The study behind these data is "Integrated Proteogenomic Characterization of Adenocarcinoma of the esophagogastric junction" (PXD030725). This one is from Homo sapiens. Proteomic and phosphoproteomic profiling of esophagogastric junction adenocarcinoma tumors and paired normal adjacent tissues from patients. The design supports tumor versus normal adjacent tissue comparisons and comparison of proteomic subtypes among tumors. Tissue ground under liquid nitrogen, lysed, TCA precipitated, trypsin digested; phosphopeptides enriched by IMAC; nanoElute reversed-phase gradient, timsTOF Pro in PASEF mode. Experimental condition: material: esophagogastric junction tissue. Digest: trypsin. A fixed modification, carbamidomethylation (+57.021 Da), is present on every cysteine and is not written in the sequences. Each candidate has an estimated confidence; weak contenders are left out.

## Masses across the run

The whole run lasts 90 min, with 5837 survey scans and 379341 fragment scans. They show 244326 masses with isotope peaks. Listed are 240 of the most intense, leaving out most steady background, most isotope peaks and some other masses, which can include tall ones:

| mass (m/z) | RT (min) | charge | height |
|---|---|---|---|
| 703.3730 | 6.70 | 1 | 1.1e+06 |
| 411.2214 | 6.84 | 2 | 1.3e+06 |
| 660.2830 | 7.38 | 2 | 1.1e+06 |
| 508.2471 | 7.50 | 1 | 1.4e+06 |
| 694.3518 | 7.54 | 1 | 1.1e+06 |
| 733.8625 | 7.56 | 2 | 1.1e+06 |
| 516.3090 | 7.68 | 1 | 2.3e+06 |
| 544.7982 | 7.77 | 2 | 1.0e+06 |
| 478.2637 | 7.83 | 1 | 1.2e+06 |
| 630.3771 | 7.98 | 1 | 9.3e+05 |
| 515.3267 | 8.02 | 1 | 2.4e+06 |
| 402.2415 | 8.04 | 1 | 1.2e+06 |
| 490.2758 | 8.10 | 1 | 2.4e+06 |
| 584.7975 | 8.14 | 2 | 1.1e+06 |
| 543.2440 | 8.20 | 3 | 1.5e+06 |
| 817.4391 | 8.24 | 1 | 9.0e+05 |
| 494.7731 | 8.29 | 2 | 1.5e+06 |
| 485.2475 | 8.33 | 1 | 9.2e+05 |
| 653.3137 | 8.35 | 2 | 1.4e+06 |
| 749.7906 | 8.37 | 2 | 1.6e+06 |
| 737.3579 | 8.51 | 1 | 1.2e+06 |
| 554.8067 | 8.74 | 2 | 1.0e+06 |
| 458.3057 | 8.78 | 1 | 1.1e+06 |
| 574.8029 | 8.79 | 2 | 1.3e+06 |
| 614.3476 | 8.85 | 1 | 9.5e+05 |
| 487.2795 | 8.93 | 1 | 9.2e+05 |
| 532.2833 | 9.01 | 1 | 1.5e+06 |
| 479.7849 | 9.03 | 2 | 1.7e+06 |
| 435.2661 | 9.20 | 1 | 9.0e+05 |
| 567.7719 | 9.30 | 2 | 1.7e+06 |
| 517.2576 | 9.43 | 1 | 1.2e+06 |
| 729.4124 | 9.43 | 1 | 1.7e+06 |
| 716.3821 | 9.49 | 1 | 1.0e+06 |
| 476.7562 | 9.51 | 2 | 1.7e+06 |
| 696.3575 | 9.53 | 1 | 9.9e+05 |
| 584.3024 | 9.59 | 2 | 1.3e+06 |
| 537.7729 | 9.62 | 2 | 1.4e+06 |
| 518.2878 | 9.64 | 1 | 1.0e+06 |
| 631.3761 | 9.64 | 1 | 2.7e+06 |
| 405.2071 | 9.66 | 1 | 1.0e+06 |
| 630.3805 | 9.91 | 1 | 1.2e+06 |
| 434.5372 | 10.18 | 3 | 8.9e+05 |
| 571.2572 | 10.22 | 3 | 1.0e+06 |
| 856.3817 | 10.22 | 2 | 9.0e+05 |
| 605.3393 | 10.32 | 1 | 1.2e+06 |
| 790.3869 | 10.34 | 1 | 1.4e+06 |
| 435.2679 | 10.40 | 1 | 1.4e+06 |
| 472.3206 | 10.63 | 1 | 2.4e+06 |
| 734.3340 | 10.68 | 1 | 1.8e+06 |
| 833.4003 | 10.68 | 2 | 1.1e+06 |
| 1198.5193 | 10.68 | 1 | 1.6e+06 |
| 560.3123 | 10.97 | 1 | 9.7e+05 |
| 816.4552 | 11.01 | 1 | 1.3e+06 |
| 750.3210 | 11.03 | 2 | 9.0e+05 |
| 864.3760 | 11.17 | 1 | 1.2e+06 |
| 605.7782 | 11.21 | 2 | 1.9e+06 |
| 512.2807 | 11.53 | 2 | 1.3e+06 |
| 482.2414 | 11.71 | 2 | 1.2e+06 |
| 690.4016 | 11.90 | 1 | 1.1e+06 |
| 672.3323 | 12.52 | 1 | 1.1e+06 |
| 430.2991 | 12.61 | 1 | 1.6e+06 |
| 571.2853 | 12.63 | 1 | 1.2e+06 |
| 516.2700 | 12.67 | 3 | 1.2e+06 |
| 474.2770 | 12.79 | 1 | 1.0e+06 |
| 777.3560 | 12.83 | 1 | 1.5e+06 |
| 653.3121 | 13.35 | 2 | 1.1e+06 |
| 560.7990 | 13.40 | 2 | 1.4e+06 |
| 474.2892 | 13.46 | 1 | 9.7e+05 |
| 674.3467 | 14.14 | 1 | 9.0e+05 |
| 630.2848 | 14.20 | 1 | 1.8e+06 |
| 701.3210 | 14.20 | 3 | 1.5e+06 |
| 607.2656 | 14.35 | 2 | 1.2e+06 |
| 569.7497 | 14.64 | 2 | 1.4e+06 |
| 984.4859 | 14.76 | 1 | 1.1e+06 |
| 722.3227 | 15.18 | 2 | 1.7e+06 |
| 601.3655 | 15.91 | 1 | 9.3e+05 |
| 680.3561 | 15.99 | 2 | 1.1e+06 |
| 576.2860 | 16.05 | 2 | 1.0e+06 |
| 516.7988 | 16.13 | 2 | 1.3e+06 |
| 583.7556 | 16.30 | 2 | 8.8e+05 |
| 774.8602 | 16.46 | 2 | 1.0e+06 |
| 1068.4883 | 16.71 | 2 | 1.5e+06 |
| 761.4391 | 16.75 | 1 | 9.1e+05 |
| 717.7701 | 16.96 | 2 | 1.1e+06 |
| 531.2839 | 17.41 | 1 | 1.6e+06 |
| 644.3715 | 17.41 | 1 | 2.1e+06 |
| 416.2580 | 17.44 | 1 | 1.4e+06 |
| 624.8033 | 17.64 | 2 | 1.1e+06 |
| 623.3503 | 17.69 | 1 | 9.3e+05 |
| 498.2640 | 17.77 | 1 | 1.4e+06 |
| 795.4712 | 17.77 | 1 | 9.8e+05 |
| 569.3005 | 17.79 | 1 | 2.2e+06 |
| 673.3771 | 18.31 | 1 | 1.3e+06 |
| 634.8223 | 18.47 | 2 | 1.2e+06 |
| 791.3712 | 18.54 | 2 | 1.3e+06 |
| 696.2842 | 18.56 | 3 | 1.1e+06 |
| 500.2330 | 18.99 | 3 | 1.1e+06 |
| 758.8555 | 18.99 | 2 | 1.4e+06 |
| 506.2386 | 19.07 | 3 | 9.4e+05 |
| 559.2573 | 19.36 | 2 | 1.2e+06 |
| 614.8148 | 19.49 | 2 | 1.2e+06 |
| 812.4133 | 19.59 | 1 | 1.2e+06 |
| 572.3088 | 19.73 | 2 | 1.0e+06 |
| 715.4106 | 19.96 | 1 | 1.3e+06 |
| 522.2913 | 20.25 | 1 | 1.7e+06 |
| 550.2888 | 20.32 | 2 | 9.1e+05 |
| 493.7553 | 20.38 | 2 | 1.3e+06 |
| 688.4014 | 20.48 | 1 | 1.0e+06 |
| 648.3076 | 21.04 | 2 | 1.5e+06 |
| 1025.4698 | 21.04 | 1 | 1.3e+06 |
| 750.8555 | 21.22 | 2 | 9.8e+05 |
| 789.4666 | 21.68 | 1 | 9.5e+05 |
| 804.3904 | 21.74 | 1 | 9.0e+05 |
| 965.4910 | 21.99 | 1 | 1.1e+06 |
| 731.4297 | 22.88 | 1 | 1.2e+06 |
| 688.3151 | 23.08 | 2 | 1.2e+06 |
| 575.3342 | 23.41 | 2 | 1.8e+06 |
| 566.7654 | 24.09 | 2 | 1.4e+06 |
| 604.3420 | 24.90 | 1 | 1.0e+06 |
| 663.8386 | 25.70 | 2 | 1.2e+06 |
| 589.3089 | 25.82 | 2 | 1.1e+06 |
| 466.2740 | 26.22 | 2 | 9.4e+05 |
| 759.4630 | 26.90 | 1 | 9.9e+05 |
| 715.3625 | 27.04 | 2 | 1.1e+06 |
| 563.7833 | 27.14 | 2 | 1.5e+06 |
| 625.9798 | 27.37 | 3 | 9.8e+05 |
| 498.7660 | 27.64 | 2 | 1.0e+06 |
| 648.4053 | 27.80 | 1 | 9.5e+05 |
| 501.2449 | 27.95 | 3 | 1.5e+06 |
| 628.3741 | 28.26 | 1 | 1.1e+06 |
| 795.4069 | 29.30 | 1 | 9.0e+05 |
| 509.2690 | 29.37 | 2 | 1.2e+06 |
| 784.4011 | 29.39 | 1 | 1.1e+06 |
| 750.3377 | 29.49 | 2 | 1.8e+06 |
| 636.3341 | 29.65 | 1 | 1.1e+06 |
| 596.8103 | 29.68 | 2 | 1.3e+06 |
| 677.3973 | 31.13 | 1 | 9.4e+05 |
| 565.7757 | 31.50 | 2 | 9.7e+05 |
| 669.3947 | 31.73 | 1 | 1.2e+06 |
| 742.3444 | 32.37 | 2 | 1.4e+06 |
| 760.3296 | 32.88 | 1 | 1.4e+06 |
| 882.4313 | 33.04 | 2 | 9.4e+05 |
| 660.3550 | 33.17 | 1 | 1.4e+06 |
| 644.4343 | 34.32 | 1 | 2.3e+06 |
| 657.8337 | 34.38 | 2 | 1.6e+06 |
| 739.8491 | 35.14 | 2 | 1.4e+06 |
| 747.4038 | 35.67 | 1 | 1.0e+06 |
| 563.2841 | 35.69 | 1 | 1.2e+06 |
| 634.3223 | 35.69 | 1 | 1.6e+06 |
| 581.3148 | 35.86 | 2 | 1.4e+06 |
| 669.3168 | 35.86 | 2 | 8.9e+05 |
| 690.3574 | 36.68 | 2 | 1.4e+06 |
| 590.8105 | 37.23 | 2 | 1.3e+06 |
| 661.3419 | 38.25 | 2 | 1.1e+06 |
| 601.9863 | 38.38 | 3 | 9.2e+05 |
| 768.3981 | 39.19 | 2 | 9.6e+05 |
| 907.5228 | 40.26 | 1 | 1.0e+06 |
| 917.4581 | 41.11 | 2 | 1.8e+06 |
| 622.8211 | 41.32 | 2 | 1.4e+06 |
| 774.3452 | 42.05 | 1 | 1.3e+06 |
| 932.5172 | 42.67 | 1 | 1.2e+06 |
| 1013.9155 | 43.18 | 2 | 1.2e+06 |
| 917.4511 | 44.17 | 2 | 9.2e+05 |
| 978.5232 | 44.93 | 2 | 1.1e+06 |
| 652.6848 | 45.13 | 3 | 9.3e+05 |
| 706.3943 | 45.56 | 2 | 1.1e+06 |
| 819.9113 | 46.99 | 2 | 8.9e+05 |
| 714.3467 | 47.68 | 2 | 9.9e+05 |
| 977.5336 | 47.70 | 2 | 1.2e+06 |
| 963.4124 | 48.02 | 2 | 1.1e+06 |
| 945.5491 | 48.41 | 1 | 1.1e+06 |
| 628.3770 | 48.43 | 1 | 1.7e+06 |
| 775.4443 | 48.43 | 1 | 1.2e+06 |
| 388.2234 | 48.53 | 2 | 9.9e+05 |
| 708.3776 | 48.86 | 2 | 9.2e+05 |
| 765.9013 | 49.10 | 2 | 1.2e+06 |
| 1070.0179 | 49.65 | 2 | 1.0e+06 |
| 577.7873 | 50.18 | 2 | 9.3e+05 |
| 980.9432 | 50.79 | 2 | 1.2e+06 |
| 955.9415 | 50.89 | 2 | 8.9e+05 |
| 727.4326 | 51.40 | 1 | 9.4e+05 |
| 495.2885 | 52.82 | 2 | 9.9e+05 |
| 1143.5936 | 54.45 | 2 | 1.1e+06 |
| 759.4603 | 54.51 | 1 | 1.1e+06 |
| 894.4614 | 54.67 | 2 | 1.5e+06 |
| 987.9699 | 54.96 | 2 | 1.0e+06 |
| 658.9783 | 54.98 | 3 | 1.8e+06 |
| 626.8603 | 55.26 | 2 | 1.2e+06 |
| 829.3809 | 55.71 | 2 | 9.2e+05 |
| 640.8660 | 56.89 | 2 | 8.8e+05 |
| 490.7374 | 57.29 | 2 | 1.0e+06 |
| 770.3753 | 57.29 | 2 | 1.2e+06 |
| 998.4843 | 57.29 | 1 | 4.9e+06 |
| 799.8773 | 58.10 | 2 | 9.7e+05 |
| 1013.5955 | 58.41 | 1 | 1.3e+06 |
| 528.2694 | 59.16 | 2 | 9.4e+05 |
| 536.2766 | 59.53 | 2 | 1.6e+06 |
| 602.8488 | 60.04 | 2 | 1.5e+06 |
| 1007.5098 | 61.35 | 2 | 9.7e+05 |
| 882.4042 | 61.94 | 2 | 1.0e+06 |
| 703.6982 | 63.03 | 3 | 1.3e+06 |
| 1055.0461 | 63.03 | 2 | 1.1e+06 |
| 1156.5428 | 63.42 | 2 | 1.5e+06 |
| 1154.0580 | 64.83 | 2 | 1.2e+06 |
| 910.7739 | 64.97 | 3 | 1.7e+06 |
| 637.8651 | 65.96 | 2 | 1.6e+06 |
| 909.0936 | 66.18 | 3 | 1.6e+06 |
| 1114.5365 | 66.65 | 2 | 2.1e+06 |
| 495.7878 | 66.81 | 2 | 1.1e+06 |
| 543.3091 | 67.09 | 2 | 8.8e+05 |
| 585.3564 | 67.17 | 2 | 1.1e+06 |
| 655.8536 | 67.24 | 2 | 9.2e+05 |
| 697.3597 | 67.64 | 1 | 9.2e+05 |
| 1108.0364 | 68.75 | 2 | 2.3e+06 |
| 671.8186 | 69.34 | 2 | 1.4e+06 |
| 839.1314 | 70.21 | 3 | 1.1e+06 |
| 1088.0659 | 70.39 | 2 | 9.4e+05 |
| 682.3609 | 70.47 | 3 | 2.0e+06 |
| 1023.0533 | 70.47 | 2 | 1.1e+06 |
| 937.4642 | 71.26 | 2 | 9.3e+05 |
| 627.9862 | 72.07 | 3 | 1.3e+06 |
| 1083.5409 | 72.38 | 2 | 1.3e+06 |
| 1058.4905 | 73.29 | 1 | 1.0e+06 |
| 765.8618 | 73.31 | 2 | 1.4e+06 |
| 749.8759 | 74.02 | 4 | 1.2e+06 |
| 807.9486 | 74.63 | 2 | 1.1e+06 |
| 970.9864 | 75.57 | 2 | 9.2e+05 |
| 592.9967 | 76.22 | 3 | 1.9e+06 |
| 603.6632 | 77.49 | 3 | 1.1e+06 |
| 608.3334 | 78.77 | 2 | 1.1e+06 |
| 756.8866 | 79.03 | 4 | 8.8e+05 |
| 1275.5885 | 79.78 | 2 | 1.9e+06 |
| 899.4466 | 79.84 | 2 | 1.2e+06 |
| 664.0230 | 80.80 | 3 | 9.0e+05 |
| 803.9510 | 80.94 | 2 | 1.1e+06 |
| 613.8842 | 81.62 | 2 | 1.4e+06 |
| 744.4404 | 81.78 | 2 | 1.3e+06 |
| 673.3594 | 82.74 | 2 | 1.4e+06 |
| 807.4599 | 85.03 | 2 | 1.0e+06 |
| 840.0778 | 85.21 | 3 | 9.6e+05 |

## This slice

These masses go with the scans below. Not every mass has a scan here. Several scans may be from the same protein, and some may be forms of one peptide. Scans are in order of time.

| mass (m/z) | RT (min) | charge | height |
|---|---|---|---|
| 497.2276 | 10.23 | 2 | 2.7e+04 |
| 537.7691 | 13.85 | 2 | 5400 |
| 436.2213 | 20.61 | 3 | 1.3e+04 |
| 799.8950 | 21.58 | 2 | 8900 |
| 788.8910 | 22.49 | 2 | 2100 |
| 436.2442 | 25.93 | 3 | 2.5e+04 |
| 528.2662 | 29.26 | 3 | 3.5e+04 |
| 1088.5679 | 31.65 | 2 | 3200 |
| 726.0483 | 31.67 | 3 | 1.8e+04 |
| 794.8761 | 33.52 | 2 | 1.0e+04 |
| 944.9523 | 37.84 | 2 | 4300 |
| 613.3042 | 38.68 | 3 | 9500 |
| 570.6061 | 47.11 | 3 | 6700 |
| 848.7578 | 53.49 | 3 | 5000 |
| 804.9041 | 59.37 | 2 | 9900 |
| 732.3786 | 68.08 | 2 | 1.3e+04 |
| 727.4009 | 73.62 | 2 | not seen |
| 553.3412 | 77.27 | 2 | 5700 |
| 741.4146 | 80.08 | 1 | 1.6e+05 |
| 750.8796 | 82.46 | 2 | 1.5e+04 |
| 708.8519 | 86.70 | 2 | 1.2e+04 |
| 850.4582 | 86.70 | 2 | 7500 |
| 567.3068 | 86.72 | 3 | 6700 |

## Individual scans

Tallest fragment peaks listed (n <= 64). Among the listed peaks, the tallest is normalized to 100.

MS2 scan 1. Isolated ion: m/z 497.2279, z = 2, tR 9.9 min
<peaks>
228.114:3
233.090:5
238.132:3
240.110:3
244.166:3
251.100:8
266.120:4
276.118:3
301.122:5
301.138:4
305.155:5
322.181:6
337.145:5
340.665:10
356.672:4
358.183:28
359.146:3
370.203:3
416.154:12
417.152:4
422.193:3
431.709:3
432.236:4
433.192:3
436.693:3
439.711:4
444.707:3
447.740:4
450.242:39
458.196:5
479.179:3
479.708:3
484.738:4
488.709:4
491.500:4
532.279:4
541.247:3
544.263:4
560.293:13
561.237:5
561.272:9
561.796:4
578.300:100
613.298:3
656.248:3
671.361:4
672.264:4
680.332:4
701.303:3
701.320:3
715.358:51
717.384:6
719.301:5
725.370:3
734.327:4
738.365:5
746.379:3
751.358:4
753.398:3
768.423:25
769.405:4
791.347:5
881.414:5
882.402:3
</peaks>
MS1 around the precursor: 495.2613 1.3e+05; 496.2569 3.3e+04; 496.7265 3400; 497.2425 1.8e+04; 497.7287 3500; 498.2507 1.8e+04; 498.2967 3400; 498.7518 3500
Interpreted peaks: {"322.181": "y2 +FR", "450.242": "y3 +Q", "578.300": "y4 +Q", "715.358": "y5 +H", "358.183": "y5++", "439.711": "y6++ +Y", "416.154": "b3 +DYH", "672.264": "b5 +QQ", "305.155": "y2-NH3", "560.293": "y4-H2O", "561.272": "y4-NH3", "251.100": "a2", "488.709": "prec-NH3++", "266.120": "int. HQ", "541.247": "int. HQQF"}
Proposed sequence: DYHQQFR (prob. 0.99)

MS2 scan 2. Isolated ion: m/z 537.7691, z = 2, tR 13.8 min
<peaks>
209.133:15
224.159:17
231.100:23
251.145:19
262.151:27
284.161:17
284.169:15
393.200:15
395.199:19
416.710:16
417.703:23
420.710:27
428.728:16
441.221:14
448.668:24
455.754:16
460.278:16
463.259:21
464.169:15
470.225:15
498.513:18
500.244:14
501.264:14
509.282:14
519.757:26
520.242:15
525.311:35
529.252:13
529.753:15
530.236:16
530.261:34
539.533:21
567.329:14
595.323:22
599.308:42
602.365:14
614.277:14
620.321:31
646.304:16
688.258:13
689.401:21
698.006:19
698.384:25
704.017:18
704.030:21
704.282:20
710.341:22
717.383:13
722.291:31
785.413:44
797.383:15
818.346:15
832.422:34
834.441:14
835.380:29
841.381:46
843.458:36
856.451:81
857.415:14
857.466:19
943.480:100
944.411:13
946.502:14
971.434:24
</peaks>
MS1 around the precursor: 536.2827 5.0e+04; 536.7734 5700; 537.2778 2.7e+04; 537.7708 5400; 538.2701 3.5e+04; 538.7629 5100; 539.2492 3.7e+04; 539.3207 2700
Interpreted peaks: {"599.308": "y5", "698.384": "y6 +V", "785.413": "y7 +S", "856.451": "y8 +A", "428.728": "y8++", "943.480": "y9 +S", "841.381": "b8", "529.252": "prec-NH3++", "395.199": "int. ASVH", "529.753": "prec-NH3++ isotope"}
Proposed sequence: MSASVHLDSK (prob. 0.99)

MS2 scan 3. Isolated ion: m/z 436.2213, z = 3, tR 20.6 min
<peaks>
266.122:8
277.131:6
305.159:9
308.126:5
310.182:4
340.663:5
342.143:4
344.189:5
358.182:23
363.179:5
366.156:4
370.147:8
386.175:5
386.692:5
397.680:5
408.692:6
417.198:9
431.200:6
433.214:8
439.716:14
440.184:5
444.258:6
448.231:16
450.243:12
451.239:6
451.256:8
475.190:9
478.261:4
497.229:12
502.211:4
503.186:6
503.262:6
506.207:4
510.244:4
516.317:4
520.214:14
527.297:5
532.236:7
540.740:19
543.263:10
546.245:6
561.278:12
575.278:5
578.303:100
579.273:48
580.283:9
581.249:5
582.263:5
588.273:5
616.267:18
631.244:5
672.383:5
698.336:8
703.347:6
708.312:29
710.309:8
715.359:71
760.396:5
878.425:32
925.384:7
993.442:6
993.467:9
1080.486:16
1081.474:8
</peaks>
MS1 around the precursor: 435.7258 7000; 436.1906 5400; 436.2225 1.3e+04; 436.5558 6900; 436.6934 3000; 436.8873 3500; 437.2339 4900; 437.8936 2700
Relative to scan 1, the neutral mass is about 313.20 Da heavier. Recurring here: scan 1's y3, y4, y5, y5++ and y6++.
Interpreted peaks: {"450.243": "y3 +QFR", "578.303": "y4 +Q", "715.359": "y5 +H", "358.182": "y5++", "878.425": "y6 +Y", "439.716": "y6++", "993.442": "y7 +D", "497.229": "y7++", "1080.486": "y8 +S", "540.740": "y8++", "305.159": "y2-NH3", "433.214": "y3-NH3", "561.278": "y4-NH3", "698.336": "y5-NH3", "431.200": "y6-NH3++", "532.236": "y8-NH3++", "588.273": "y9-H2O++", "266.122": "int. HQ", "503.186": "int. SDYH"}
Proposed sequence: IISDYHQQFR (prob. 0.99)

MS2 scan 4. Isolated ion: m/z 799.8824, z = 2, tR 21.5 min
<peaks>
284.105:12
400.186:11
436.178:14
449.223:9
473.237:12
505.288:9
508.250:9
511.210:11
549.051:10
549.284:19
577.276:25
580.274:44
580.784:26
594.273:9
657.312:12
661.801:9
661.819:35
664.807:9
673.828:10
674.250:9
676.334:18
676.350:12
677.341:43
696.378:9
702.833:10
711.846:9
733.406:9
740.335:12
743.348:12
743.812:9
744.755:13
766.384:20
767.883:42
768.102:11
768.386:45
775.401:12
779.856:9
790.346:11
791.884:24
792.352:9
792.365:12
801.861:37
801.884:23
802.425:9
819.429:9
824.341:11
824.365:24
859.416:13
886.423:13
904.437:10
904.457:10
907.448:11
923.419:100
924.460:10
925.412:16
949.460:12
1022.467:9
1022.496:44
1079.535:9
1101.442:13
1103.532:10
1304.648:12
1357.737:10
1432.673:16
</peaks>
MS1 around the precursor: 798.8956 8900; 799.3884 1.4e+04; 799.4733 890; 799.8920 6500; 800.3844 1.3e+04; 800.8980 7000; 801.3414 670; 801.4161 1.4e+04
Interpreted peaks: {"594.273": "y6", "824.365": "y8 +ET", "923.419": "y9 +V", "1022.496": "y10 +V", "580.274": "y11++ +H", "661.819": "y12++ +Y", "743.348": "y13++ +Y", "577.276": "b4", "676.350": "b5 +V", "775.401": "b6 +V", "904.457": "b7 +E", "549.284": "a4", "767.883": "prec-CH4SO++", "768.386": "prec-CH4SO++ isotope"}
Proposed sequence: IYYHVVETGSM(ox)GAR (prob. 0.99)

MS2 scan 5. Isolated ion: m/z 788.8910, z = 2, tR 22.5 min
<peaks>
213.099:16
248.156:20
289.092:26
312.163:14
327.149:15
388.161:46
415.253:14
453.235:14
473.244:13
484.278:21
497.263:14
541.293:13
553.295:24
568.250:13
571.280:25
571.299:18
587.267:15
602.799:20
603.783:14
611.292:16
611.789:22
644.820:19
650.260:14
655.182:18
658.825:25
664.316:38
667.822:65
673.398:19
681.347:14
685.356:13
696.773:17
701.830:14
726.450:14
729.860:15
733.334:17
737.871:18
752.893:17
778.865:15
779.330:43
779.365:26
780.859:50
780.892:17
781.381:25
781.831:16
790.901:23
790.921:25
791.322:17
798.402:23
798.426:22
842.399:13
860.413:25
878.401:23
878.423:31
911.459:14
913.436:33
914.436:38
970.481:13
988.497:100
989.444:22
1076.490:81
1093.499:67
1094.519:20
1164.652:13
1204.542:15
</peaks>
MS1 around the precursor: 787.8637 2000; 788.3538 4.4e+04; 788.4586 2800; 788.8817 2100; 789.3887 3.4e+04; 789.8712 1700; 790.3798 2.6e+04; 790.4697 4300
Interpreted peaks: {"213.099": "y2 +GH", "312.163": "y3 +V", "664.316": "y6 +SQH", "779.330": "y7 +D", "878.401": "y8 +V", "1093.499": "y10 +SQ", "611.292": "y11++ +Q", "667.822": "y12++ +I", "484.278": "b4", "571.299": "b5 +S", "798.426": "b7 +QV", "860.413": "y8-H2O", "989.444": "y9-NH3", "1076.490": "y10-NH3", "1204.542": "y11-NH3", "658.825": "y12-H2O++", "553.295": "b5-H2O", "681.347": "b6-H2O", "611.789": "y11++ isotope"}
Proposed sequence: LEIQSQVDSQHVGH (prob. 0.99)

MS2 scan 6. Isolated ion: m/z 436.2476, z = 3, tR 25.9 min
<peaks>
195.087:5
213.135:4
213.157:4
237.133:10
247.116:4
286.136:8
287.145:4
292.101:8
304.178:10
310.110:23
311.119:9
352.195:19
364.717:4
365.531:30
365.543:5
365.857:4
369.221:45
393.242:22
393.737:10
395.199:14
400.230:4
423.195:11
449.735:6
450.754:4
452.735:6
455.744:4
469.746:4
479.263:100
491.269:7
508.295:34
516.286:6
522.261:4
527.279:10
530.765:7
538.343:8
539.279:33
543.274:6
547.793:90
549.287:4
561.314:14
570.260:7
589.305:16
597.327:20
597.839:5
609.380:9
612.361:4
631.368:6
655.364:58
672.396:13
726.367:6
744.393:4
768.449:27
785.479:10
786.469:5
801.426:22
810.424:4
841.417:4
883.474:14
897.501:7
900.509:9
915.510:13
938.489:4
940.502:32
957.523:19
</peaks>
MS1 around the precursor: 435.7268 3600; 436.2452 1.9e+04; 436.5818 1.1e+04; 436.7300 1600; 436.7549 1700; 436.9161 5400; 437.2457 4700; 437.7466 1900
Interpreted peaks: {"369.221": "y3 +PPR", "672.396": "y5 +FR", "785.479": "y6 +I", "393.242": "y6++", "900.509": "y7 +D", "450.754": "y7++", "957.523": "y8 +G", "479.263": "y8++", "547.793": "y9++ +H", "365.531": "y9+++", "597.327": "y10++ +V", "213.157": "b2 +LV", "522.261": "b5 +HGD", "352.195": "y3-NH3", "508.295": "y4-NH3", "655.364": "y5-NH3", "768.449": "y6-NH3", "883.474": "y7-NH3", "940.502": "y8-NH3", "539.279": "y9-NH3++", "195.087": "int. HG", "237.133": "int. VH", "286.136": "int. GDI", "304.178": "int. FR", "310.110": "int. HGD", "423.195": "int. HGDI"}
Proposed sequence: LVHGDIFRPPR (prob. 0.99)

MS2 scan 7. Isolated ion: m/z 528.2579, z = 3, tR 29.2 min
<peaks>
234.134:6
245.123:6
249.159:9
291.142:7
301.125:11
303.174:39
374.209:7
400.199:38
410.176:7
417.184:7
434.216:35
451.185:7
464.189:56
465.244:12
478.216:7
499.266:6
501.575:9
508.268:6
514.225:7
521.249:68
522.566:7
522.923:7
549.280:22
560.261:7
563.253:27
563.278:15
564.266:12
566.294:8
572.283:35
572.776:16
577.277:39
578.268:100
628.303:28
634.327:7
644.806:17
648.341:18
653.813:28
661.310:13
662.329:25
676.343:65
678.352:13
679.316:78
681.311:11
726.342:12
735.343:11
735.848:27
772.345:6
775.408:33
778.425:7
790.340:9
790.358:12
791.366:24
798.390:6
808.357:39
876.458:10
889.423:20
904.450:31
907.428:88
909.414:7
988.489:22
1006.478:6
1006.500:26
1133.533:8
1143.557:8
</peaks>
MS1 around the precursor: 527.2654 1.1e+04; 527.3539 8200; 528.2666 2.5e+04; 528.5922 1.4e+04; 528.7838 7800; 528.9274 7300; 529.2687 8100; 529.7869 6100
Relative to scan 4, the neutral mass is about 16.00 Da lighter. The peaks in common include scan 4's b4, b5, b6 and b7. Shifted by that mass, divided by the ion's charge: that scan's y6 to 578.268, y8 to 808.357, y9 to 907.428, y10 to 1006.500, y11++ to 572.283.
Interpreted peaks: {"303.174": "y3 +GAR", "434.216": "y4 +M", "521.249": "y5 +S", "578.268": "y6 +G", "679.316": "y7 +T", "808.357": "y8 +E", "907.428": "y9 +V", "1006.500": "y10 +V", "1143.557": "y11 +H", "572.283": "y11++", "653.813": "y12++ +Y", "735.343": "y13++ +Y", "577.277": "b4", "676.343": "b5 +V", "775.408": "b6 +V", "904.450": "b7 +E", "417.184": "y4-NH3", "560.261": "y6-H2O", "661.310": "y7-H2O", "790.358": "y8-H2O", "889.423": "y9-H2O", "988.489": "y10-H2O", "563.278": "y11-H2O++", "644.806": "y12-H2O++", "726.342": "y13-H2O++", "249.159": "a2", "549.280": "a4", "876.458": "a7", "400.199": "int. YHV", "464.189": "int. YYH", "465.244": "int. HVVE", "499.266": "int. YHVV"}
Proposed sequence: IYYHVVETGSMGAR (prob. 0.99)

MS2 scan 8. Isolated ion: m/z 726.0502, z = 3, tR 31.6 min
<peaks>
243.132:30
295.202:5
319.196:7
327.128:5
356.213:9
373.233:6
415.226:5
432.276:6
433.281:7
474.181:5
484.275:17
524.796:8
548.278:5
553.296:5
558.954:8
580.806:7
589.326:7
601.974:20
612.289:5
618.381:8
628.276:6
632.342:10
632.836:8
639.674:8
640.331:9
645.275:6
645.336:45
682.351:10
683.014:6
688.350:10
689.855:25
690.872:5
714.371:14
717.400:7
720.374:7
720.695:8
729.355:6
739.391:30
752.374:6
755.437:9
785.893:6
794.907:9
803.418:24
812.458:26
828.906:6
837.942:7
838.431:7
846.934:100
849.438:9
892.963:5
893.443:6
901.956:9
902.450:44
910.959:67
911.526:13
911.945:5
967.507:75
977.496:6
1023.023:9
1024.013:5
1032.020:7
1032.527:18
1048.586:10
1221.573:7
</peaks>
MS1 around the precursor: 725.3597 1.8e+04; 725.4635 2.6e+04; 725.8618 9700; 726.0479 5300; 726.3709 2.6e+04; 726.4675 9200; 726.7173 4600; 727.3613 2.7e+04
Against scan 5, this peptide measures about 599.36 Da heavier. Recurring here: scan 5's b4. Moved by the same mass, divided by the ion's charge: scan 5's y2 to 812.458 (y8 here), y3 to 911.526 (y9 here), y11++ to 910.959 (y17++ here), y12++ to 967.507 (y18++ here).
Interpreted peaks: {"319.196": "y3 +TAK", "432.276": "y4 +L", "618.381": "y6 +SV", "755.437": "y7 +H", "812.458": "y8 +G", "911.526": "y9 +V", "1048.586": "y10 +H", "524.796": "y10++", "632.342": "y12++ +SQ", "689.855": "y13++ +D", "739.391": "y14++ +V", "803.418": "y15++ +Q", "846.934": "y16++ +S", "910.959": "y17++ +Q", "967.507": "y18++ +I", "645.336": "y18+++", "1032.020": "y19++ +E", "688.350": "y19+++", "243.132": "b2 +LE", "356.213": "b3 +I", "484.275": "b4 +Q", "794.907": "y15-NH3++", "901.956": "y17-H2O++", "902.450": "y17-NH3++", "1023.023": "y19-H2O++", "553.296": "b5-H2O", "720.374": "prec-NH3+++"}
Proposed sequence: LEIQSQVDSQHVGHSVLTAK (prob. 0.99)

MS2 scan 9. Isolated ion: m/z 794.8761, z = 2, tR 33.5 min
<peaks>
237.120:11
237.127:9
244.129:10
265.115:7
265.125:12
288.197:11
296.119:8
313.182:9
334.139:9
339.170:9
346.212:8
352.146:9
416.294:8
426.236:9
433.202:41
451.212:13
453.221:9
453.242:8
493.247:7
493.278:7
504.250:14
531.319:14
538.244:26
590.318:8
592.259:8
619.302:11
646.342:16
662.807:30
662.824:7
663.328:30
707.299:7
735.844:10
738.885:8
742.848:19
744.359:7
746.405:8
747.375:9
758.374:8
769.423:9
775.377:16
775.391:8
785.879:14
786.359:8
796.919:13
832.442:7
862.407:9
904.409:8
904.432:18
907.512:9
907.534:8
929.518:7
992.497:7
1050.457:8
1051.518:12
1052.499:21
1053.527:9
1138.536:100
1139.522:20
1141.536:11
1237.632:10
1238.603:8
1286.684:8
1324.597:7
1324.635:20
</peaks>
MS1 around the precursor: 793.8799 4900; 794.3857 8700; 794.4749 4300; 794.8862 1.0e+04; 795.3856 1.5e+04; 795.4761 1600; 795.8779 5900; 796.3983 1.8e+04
Interpreted peaks: {"288.197": "y2 +IR", "416.294": "y3 +K", "531.319": "y4 +D", "646.342": "y5 +D", "775.391": "y6 +E", "904.432": "y7 +E", "1051.518": "y8 +F", "1138.536": "y9 +S", "619.302": "y10++ +V", "1324.635": "y11 +S", "662.824": "y11++", "744.359": "y12++ +Y", "265.115": "b2 +TY", "352.146": "b3 +S", "451.212": "b4 +V", "538.244": "b5 +S", "758.374": "y6-NH3", "735.844": "y12-NH3++", "334.139": "b3-H2O", "433.202": "b4-H2O", "237.120": "a2", "785.879": "prec-H2O++", "786.359": "prec-NH3++", "244.129": "int. DK"}
Proposed sequence: TYSVSFEEDDKIR (prob. 0.99)

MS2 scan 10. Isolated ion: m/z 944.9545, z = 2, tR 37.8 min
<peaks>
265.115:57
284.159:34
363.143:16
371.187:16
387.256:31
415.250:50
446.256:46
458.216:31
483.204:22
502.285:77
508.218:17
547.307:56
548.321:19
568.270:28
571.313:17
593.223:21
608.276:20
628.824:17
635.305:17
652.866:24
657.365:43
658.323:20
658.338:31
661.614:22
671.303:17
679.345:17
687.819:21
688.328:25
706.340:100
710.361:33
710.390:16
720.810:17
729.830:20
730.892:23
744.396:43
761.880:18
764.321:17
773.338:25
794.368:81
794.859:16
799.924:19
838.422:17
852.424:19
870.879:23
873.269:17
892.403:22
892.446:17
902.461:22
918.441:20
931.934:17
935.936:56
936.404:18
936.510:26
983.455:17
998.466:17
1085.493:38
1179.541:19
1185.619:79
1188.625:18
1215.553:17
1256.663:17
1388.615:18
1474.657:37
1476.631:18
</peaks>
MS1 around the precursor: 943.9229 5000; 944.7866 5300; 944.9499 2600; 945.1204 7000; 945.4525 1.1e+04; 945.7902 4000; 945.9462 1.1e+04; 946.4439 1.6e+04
Interpreted peaks: {"446.256": "y4", "547.307": "y5 +T", "710.361": "y6 +Y", "838.422": "y7 +Q", "998.466": "y8 +C", "1085.493": "y9 +S", "1474.657": "y13", "794.368": "y14++ +I", "415.250": "b4", "502.285": "b5 +S", "1179.541": "b11", "892.446": "y16-H2O++", "284.159": "b3-H2O", "571.313": "b6-H2O", "658.338": "b7-H2O", "387.256": "a4", "935.936": "prec-H2O++"}
Proposed sequence: STLISSSQSCQYTLDAK (prob. 0.99)

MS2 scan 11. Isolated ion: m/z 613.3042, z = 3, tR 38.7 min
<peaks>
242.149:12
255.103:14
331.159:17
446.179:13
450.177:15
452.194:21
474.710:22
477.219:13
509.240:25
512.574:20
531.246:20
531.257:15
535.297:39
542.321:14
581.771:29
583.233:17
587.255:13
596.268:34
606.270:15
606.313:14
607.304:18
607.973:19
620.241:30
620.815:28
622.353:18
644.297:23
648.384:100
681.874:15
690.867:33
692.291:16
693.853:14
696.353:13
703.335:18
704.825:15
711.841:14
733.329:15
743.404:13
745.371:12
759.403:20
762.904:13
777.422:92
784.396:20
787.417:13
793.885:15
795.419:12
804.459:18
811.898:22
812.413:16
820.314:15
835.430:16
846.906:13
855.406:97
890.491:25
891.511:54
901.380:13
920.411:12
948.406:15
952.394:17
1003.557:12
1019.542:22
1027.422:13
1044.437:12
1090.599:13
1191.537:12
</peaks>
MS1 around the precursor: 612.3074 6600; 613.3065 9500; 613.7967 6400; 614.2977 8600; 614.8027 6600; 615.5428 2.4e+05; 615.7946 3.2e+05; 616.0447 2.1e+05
Interpreted peaks: {"535.297": "y4", "648.384": "y5 +L", "777.422": "y6 +E", "1019.542": "y8 +EI", "1090.599": "y9 +A", "811.898": "y13++", "855.406": "y14++ +S", "331.159": "b3 +KSD", "620.241": "b5 +EC", "948.406": "b8 +KAE", "474.710": "b8++", "531.246": "b9++ +I", "759.403": "y6-H2O", "745.371": "y12-H2O++", "846.906": "y14-NH3++", "587.255": "b10-NH3++", "920.411": "a8", "607.304": "prec-H2O+++"}
Proposed sequence: KSDECKAEIELFVNR (prob. 0.99)

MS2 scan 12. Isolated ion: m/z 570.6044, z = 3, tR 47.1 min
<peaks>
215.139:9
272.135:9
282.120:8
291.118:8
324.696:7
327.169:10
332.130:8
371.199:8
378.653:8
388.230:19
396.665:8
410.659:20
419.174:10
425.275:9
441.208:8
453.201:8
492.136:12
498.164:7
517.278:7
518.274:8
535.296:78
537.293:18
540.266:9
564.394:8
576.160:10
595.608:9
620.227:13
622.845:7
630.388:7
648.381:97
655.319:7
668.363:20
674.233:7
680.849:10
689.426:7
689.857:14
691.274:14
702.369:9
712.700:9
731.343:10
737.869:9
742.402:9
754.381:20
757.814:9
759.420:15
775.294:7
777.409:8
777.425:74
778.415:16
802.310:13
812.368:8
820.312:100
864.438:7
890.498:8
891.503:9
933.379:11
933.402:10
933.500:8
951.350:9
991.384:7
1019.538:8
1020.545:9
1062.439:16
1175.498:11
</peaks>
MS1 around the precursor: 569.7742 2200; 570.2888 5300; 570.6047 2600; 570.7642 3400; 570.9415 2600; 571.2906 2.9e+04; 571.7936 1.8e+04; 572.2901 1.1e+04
Relative to scan 11, this peptide measures about 128.10 Da lighter. Shared peaks include that scan's y4, y5, y6 and y8. Shifted by that mass, divided by the ion's charge: that scan's b5 to 492.136 (b4 here), b8 to 820.312 (b7 here), b8++ to 410.659 (b7++ here).
Interpreted peaks: {"388.230": "y3 +VNR", "535.296": "y4 +F", "648.381": "y5 +L", "324.696": "y5++", "777.425": "y6 +E", "890.498": "y7 +I", "1019.538": "y8 +E", "689.857": "y11++ +CKA", "754.381": "y12++ +E", "492.136": "b4", "620.227": "b5 +K", "691.274": "b6 +A", "820.312": "b7 +E", "410.659": "b7++", "933.402": "b8 +I", "1062.439": "b9 +E", "272.135": "y2-NH3", "371.199": "y3-NH3", "518.274": "y4-NH3", "759.420": "y6-H2O", "537.293": "y9-NH3++", "680.849": "y11-H2O++", "674.233": "b6-NH3", "802.310": "b7-H2O", "1020.545": "y8 isotope"}
Proposed sequence: SDECKAEIELFVNR (prob. 0.99)

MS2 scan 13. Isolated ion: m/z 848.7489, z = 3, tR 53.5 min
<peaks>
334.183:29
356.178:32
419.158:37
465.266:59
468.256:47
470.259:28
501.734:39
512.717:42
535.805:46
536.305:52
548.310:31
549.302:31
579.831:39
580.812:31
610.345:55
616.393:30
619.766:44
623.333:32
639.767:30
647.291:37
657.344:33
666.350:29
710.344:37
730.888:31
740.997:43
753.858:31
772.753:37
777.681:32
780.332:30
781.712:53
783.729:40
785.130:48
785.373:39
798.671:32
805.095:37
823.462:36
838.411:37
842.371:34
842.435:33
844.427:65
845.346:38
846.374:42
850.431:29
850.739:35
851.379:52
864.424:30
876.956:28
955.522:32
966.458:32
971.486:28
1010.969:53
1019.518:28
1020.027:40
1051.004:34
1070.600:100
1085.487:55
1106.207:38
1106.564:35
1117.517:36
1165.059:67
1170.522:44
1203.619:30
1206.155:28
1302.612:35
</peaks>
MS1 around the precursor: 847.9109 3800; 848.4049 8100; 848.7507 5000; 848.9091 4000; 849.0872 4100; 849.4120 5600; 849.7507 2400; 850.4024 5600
Interpreted peaks: {"1085.487": "y9", "844.427": "b8", "1070.600": "b10 +LI", "535.805": "b10++", "666.350": "b13++ +SSS", "470.259": "b9-H2O++", "657.344": "b13-H2O++", "536.305": "b10++ isotope"}
Proposed sequence: GMTRPLSTLISSSQSCQYTLDAK (prob. 0.60) / another sequence or form (prob. 0.40)

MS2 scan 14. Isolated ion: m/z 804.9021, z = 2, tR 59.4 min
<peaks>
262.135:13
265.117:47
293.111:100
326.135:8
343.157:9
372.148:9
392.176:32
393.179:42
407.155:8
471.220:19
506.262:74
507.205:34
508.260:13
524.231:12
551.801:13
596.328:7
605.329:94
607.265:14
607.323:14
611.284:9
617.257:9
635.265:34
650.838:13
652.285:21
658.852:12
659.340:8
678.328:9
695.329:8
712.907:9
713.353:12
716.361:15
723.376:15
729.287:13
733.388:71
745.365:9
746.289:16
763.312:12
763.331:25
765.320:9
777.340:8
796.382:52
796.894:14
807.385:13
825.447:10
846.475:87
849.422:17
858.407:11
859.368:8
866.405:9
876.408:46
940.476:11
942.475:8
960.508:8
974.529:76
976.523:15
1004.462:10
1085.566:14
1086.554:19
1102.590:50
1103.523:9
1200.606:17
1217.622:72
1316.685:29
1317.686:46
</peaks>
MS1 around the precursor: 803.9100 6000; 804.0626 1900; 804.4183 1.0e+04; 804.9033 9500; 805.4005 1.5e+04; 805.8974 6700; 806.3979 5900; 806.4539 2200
Interpreted peaks: {"262.135": "y2 +DK", "393.179": "y3 +M", "506.262": "y4 +L", "605.329": "y5 +V", "733.388": "y6 +Q", "846.475": "y7 +I", "974.529": "y8 +Q", "1102.590": "y9 +Q", "551.801": "y9++", "1217.622": "y10 +D", "1316.685": "y11 +V", "658.852": "y11++", "723.376": "y12++ +E", "293.111": "b2 +YE", "392.176": "b3 +V", "507.205": "b4 +D", "635.265": "b5 +Q", "763.331": "b6 +Q", "876.408": "b7 +I", "1004.462": "b8 +Q", "1103.523": "b9 +V", "716.361": "y6-NH3", "1085.566": "y9-NH3", "1200.606": "y10-NH3", "617.257": "b5-H2O", "746.289": "b6-NH3", "858.407": "b7-H2O", "859.368": "b7-NH3", "265.117": "a2", "796.382": "prec-NH3++", "343.157": "int. VDQ", "372.148": "int. DQQ", "471.220": "int. VDQQ", "1317.686": "y11 isotope"}
Proposed sequence: YEVDQQIQVLMDK (prob. 0.99)

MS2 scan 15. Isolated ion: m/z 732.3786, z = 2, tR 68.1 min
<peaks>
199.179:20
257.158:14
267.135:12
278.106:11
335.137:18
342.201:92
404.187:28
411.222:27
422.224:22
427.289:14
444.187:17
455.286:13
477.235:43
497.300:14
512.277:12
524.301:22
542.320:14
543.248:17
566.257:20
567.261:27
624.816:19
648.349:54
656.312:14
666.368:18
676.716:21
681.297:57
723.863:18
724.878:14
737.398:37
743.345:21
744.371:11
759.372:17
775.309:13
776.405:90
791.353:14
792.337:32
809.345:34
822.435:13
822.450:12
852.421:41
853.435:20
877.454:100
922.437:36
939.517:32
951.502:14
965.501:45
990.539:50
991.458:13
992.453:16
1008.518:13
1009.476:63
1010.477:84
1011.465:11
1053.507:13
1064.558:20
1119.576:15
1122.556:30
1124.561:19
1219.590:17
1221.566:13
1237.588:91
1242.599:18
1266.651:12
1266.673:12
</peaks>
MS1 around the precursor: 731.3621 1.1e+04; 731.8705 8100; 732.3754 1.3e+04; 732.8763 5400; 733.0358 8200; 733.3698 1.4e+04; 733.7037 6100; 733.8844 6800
Interpreted peaks: {"267.135": "y2 +TF", "404.187": "y3 +H", "567.261": "y4 +Y", "681.297": "y5 +N", "809.345": "y6 +Q", "922.437": "y7 +I", "1009.476": "y8 +S", "1122.556": "y9 +L", "1237.588": "y10 +D", "342.201": "b3 +LID", "455.286": "b4 +L", "542.320": "b5 +S", "791.353": "y6-H2O", "792.337": "y6-NH3", "991.458": "y8-H2O", "992.453": "y8-NH3", "1219.590": "y10-H2O", "524.301": "b5-H2O", "199.179": "a2", "427.289": "a4", "723.863": "prec-NH3++"}
Proposed sequence: LIDLSIQNYHTF (prob. 0.99)

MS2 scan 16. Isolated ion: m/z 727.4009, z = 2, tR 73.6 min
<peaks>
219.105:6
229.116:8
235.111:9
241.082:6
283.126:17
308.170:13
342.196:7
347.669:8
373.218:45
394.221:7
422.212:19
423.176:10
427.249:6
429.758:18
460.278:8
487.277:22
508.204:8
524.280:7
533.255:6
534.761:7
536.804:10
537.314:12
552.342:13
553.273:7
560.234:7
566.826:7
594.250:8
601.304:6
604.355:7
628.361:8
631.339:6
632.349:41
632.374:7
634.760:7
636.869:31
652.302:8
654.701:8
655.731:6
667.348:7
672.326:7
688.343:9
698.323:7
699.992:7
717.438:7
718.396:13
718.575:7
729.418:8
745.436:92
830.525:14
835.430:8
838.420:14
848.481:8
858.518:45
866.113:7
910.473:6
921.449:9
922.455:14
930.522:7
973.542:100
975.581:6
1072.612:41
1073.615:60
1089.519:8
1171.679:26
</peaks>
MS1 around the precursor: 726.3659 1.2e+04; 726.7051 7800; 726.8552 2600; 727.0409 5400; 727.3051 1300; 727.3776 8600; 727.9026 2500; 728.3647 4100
Interpreted peaks: {"283.126": "y2 +TY", "308.170": "b3 +VHA", "422.212": "b4 +N", "632.349": "b6 +PL", "745.436": "b7 +L", "373.218": "b7++", "858.518": "b8 +I", "429.758": "b8++", "973.542": "b9 +D", "487.277": "b9++", "1072.612": "b10 +V", "536.804": "b10++", "1171.679": "b11 +V", "636.869": "b12++ +T", "628.361": "b12-NH3++", "394.221": "a4", "604.355": "a6", "717.438": "a7", "830.525": "a8", "718.396": "prec-H2O++", "229.116": "int. ID"}
Proposed sequence: VHANPLLIDVVTY (prob. 0.99)

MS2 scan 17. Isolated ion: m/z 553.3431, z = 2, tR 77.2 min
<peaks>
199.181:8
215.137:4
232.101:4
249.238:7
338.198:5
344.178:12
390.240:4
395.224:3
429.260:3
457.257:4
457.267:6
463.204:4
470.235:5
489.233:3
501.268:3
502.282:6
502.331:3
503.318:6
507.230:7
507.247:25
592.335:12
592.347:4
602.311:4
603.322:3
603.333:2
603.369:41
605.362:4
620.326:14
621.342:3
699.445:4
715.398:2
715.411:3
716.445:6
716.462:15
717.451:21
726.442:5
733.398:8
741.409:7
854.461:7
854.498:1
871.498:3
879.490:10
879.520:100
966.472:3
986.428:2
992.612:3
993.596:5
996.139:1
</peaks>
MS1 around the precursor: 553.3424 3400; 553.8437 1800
Interpreted peaks: {"502.331": "y4", "603.369": "y5 +T", "716.462": "y6 +I", "879.520": "y7 +Y", "992.612": "y8 +I", "390.240": "b3 +LIY", "503.318": "b4 +I", "715.398": "b6-H2O", "199.181": "a2", "457.267": "int. ITEL", "507.247": "int. YITE"}
Proposed sequence: LIYITELLK (prob. 0.99)

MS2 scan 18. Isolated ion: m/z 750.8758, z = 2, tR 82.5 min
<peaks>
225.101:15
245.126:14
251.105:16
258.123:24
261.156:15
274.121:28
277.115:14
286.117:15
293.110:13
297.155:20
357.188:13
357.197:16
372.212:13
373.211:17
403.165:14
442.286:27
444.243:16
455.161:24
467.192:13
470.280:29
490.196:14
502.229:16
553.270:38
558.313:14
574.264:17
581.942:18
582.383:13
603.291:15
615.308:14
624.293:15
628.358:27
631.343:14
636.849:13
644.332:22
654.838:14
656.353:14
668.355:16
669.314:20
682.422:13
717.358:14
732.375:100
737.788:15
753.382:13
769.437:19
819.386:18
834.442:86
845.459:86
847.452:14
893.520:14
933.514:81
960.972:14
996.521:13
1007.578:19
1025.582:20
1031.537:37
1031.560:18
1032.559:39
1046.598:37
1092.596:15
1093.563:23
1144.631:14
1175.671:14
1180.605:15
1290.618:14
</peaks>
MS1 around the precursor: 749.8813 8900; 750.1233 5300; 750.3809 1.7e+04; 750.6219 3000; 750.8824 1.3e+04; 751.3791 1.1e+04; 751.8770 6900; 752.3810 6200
Interpreted peaks: {"455.161": "y3 +CEF", "225.101": "b2 +HS", "553.270": "b5 +ITN", "834.442": "b8 +PLA", "933.514": "b9 +V", "1046.598": "b10 +L", "277.115": "y2-H2O", "403.165": "int. LCE", "502.229": "int. VLCE"}
Proposed sequence: HSITNPLAVLCEF (prob. 0.70) / another sequence or form (prob. 0.30)

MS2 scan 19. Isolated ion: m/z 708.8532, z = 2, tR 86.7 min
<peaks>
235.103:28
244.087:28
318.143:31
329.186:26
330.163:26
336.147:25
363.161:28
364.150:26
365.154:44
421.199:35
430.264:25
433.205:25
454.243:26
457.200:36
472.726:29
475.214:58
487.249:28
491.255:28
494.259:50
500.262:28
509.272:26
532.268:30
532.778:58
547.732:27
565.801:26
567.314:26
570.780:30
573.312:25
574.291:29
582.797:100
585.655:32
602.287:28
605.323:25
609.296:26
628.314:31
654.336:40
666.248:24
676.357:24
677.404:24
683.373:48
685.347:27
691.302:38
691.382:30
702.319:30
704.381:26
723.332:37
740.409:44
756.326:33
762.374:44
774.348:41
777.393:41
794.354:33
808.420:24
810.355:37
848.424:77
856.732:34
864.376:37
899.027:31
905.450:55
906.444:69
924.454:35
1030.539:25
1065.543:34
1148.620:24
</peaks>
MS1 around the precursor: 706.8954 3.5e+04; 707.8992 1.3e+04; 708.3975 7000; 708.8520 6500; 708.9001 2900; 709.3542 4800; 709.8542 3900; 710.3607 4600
Interpreted peaks: {"494.259": "y4", "235.103": "b2 +FS", "433.205": "b4 +TP", "810.355": "b7 +EFT", "363.161": "y3-H2O", "364.150": "y3-NH3", "318.143": "b3-H2O", "691.302": "b6-H2O", "905.450": "b8-H2O"}
Proposed sequence: FSTPEFTILNTF (prob. 0.70) / another sequence or form (prob. 0.30)

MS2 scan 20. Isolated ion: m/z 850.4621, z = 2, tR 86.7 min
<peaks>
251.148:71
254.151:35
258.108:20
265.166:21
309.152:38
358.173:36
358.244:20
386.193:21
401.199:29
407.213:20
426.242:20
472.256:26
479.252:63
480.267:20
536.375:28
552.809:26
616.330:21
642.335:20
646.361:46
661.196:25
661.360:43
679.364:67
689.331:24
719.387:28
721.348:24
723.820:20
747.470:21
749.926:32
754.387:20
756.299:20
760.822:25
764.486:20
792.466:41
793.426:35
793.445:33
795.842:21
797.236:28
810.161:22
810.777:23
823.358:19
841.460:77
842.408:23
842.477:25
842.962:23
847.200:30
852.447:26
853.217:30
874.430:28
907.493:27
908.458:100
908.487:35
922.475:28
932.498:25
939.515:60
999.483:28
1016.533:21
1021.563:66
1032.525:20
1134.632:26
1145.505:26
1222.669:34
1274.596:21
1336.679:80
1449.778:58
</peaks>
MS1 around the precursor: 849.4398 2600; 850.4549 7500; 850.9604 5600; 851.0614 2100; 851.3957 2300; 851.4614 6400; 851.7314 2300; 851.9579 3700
Interpreted peaks: {"646.361": "y5", "793.426": "y6 +F", "908.458": "y7 +D", "1021.563": "y8 +I", "1134.632": "y9 +L", "1336.679": "y11 +DS", "1449.778": "y12 +I", "251.148": "b2 +HL", "479.252": "b4 +ID", "679.364": "b6 +SL", "792.466": "b7 +I", "907.493": "b8 +D", "661.360": "b6-H2O", "754.387": "b13-H2O++", "841.460": "prec-H2O++", "472.256": "int. LNFP"}
Proposed sequence: HLIDSLIDFLNFPR (prob. 0.99)

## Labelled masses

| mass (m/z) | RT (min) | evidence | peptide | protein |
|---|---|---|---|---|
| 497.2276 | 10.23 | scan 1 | DYHQQFR | APOB (or a close relative) |
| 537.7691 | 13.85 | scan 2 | MSASVHLDSK | APOB |
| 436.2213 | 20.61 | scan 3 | IISDYHQQFR | APOB |
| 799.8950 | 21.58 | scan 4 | IYYHVVETGSM(ox)GAR | TM9SF2 |
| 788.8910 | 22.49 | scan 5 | LEIQSQVDSQHVGH | APOB |
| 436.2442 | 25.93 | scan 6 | LVHGDIFRPPR | TM9SF2 |
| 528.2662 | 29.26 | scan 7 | IYYHVVETGSMGAR | TM9SF2 |
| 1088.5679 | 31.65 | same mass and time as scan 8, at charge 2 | LEIQSQVDSQHVGHSVLTAK | APOB |
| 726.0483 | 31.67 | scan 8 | LEIQSQVDSQHVGHSVLTAK | APOB |
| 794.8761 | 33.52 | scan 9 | TYSVSFEEDDKIR | TM9SF2 |
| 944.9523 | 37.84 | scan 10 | STLISSSQSCQYTLDAK | APOB |
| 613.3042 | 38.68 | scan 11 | KSDECKAEIELFVNR | TM9SF2 |
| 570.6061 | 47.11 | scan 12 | SDECKAEIELFVNR | TM9SF2 |
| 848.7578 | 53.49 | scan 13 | GMTRPLSTLISSSQSCQYTLDAK (uncertain) | APOB, if the peptide is right |
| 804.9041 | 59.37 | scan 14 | YEVDQQIQVLMDK | APOB |
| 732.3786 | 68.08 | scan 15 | LIDLSIQNYHTF | APOB |
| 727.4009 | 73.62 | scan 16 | VHANPLLIDVVTY | APOB |
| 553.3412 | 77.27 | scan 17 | LIYITELLK | APOB |
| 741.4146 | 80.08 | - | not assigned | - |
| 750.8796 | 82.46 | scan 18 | HSITNPLAVLCEF (uncertain) | APOB, if the peptide is right |
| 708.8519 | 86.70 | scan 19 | FSTPEFTILNTF (uncertain) | APOB, if the peptide is right |
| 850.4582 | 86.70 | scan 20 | HLIDSLIDFLNFPR | APOB |
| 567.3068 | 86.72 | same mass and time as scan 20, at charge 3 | HLIDSLIDFLNFPR | APOB |

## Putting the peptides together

- Scans 1, 2, 3, 5, 8, 10, 14, 15, 16, 17 and 20: 11 peptides of Apolipoprotein B-100 (APOB, P04114). These scans cover residues 236-252, 401-413, 1465-1474, 2348-2360, 2986-3005, 4188-4201, 4487-4496 and 4520-4540 of its 4563 residues. 1 of the peptides could also come from a close relative. Scans 13, 18 and 19 may belong here too.
- Scans 4, 6, 7, 9, 11 and 12: 5 peptides of Transmembrane 9 superfamily member 2 (TM9SF2, Q99805). These scans cover residues 52-66, 216-229, 270-282 and 350-360 of its 663 residues.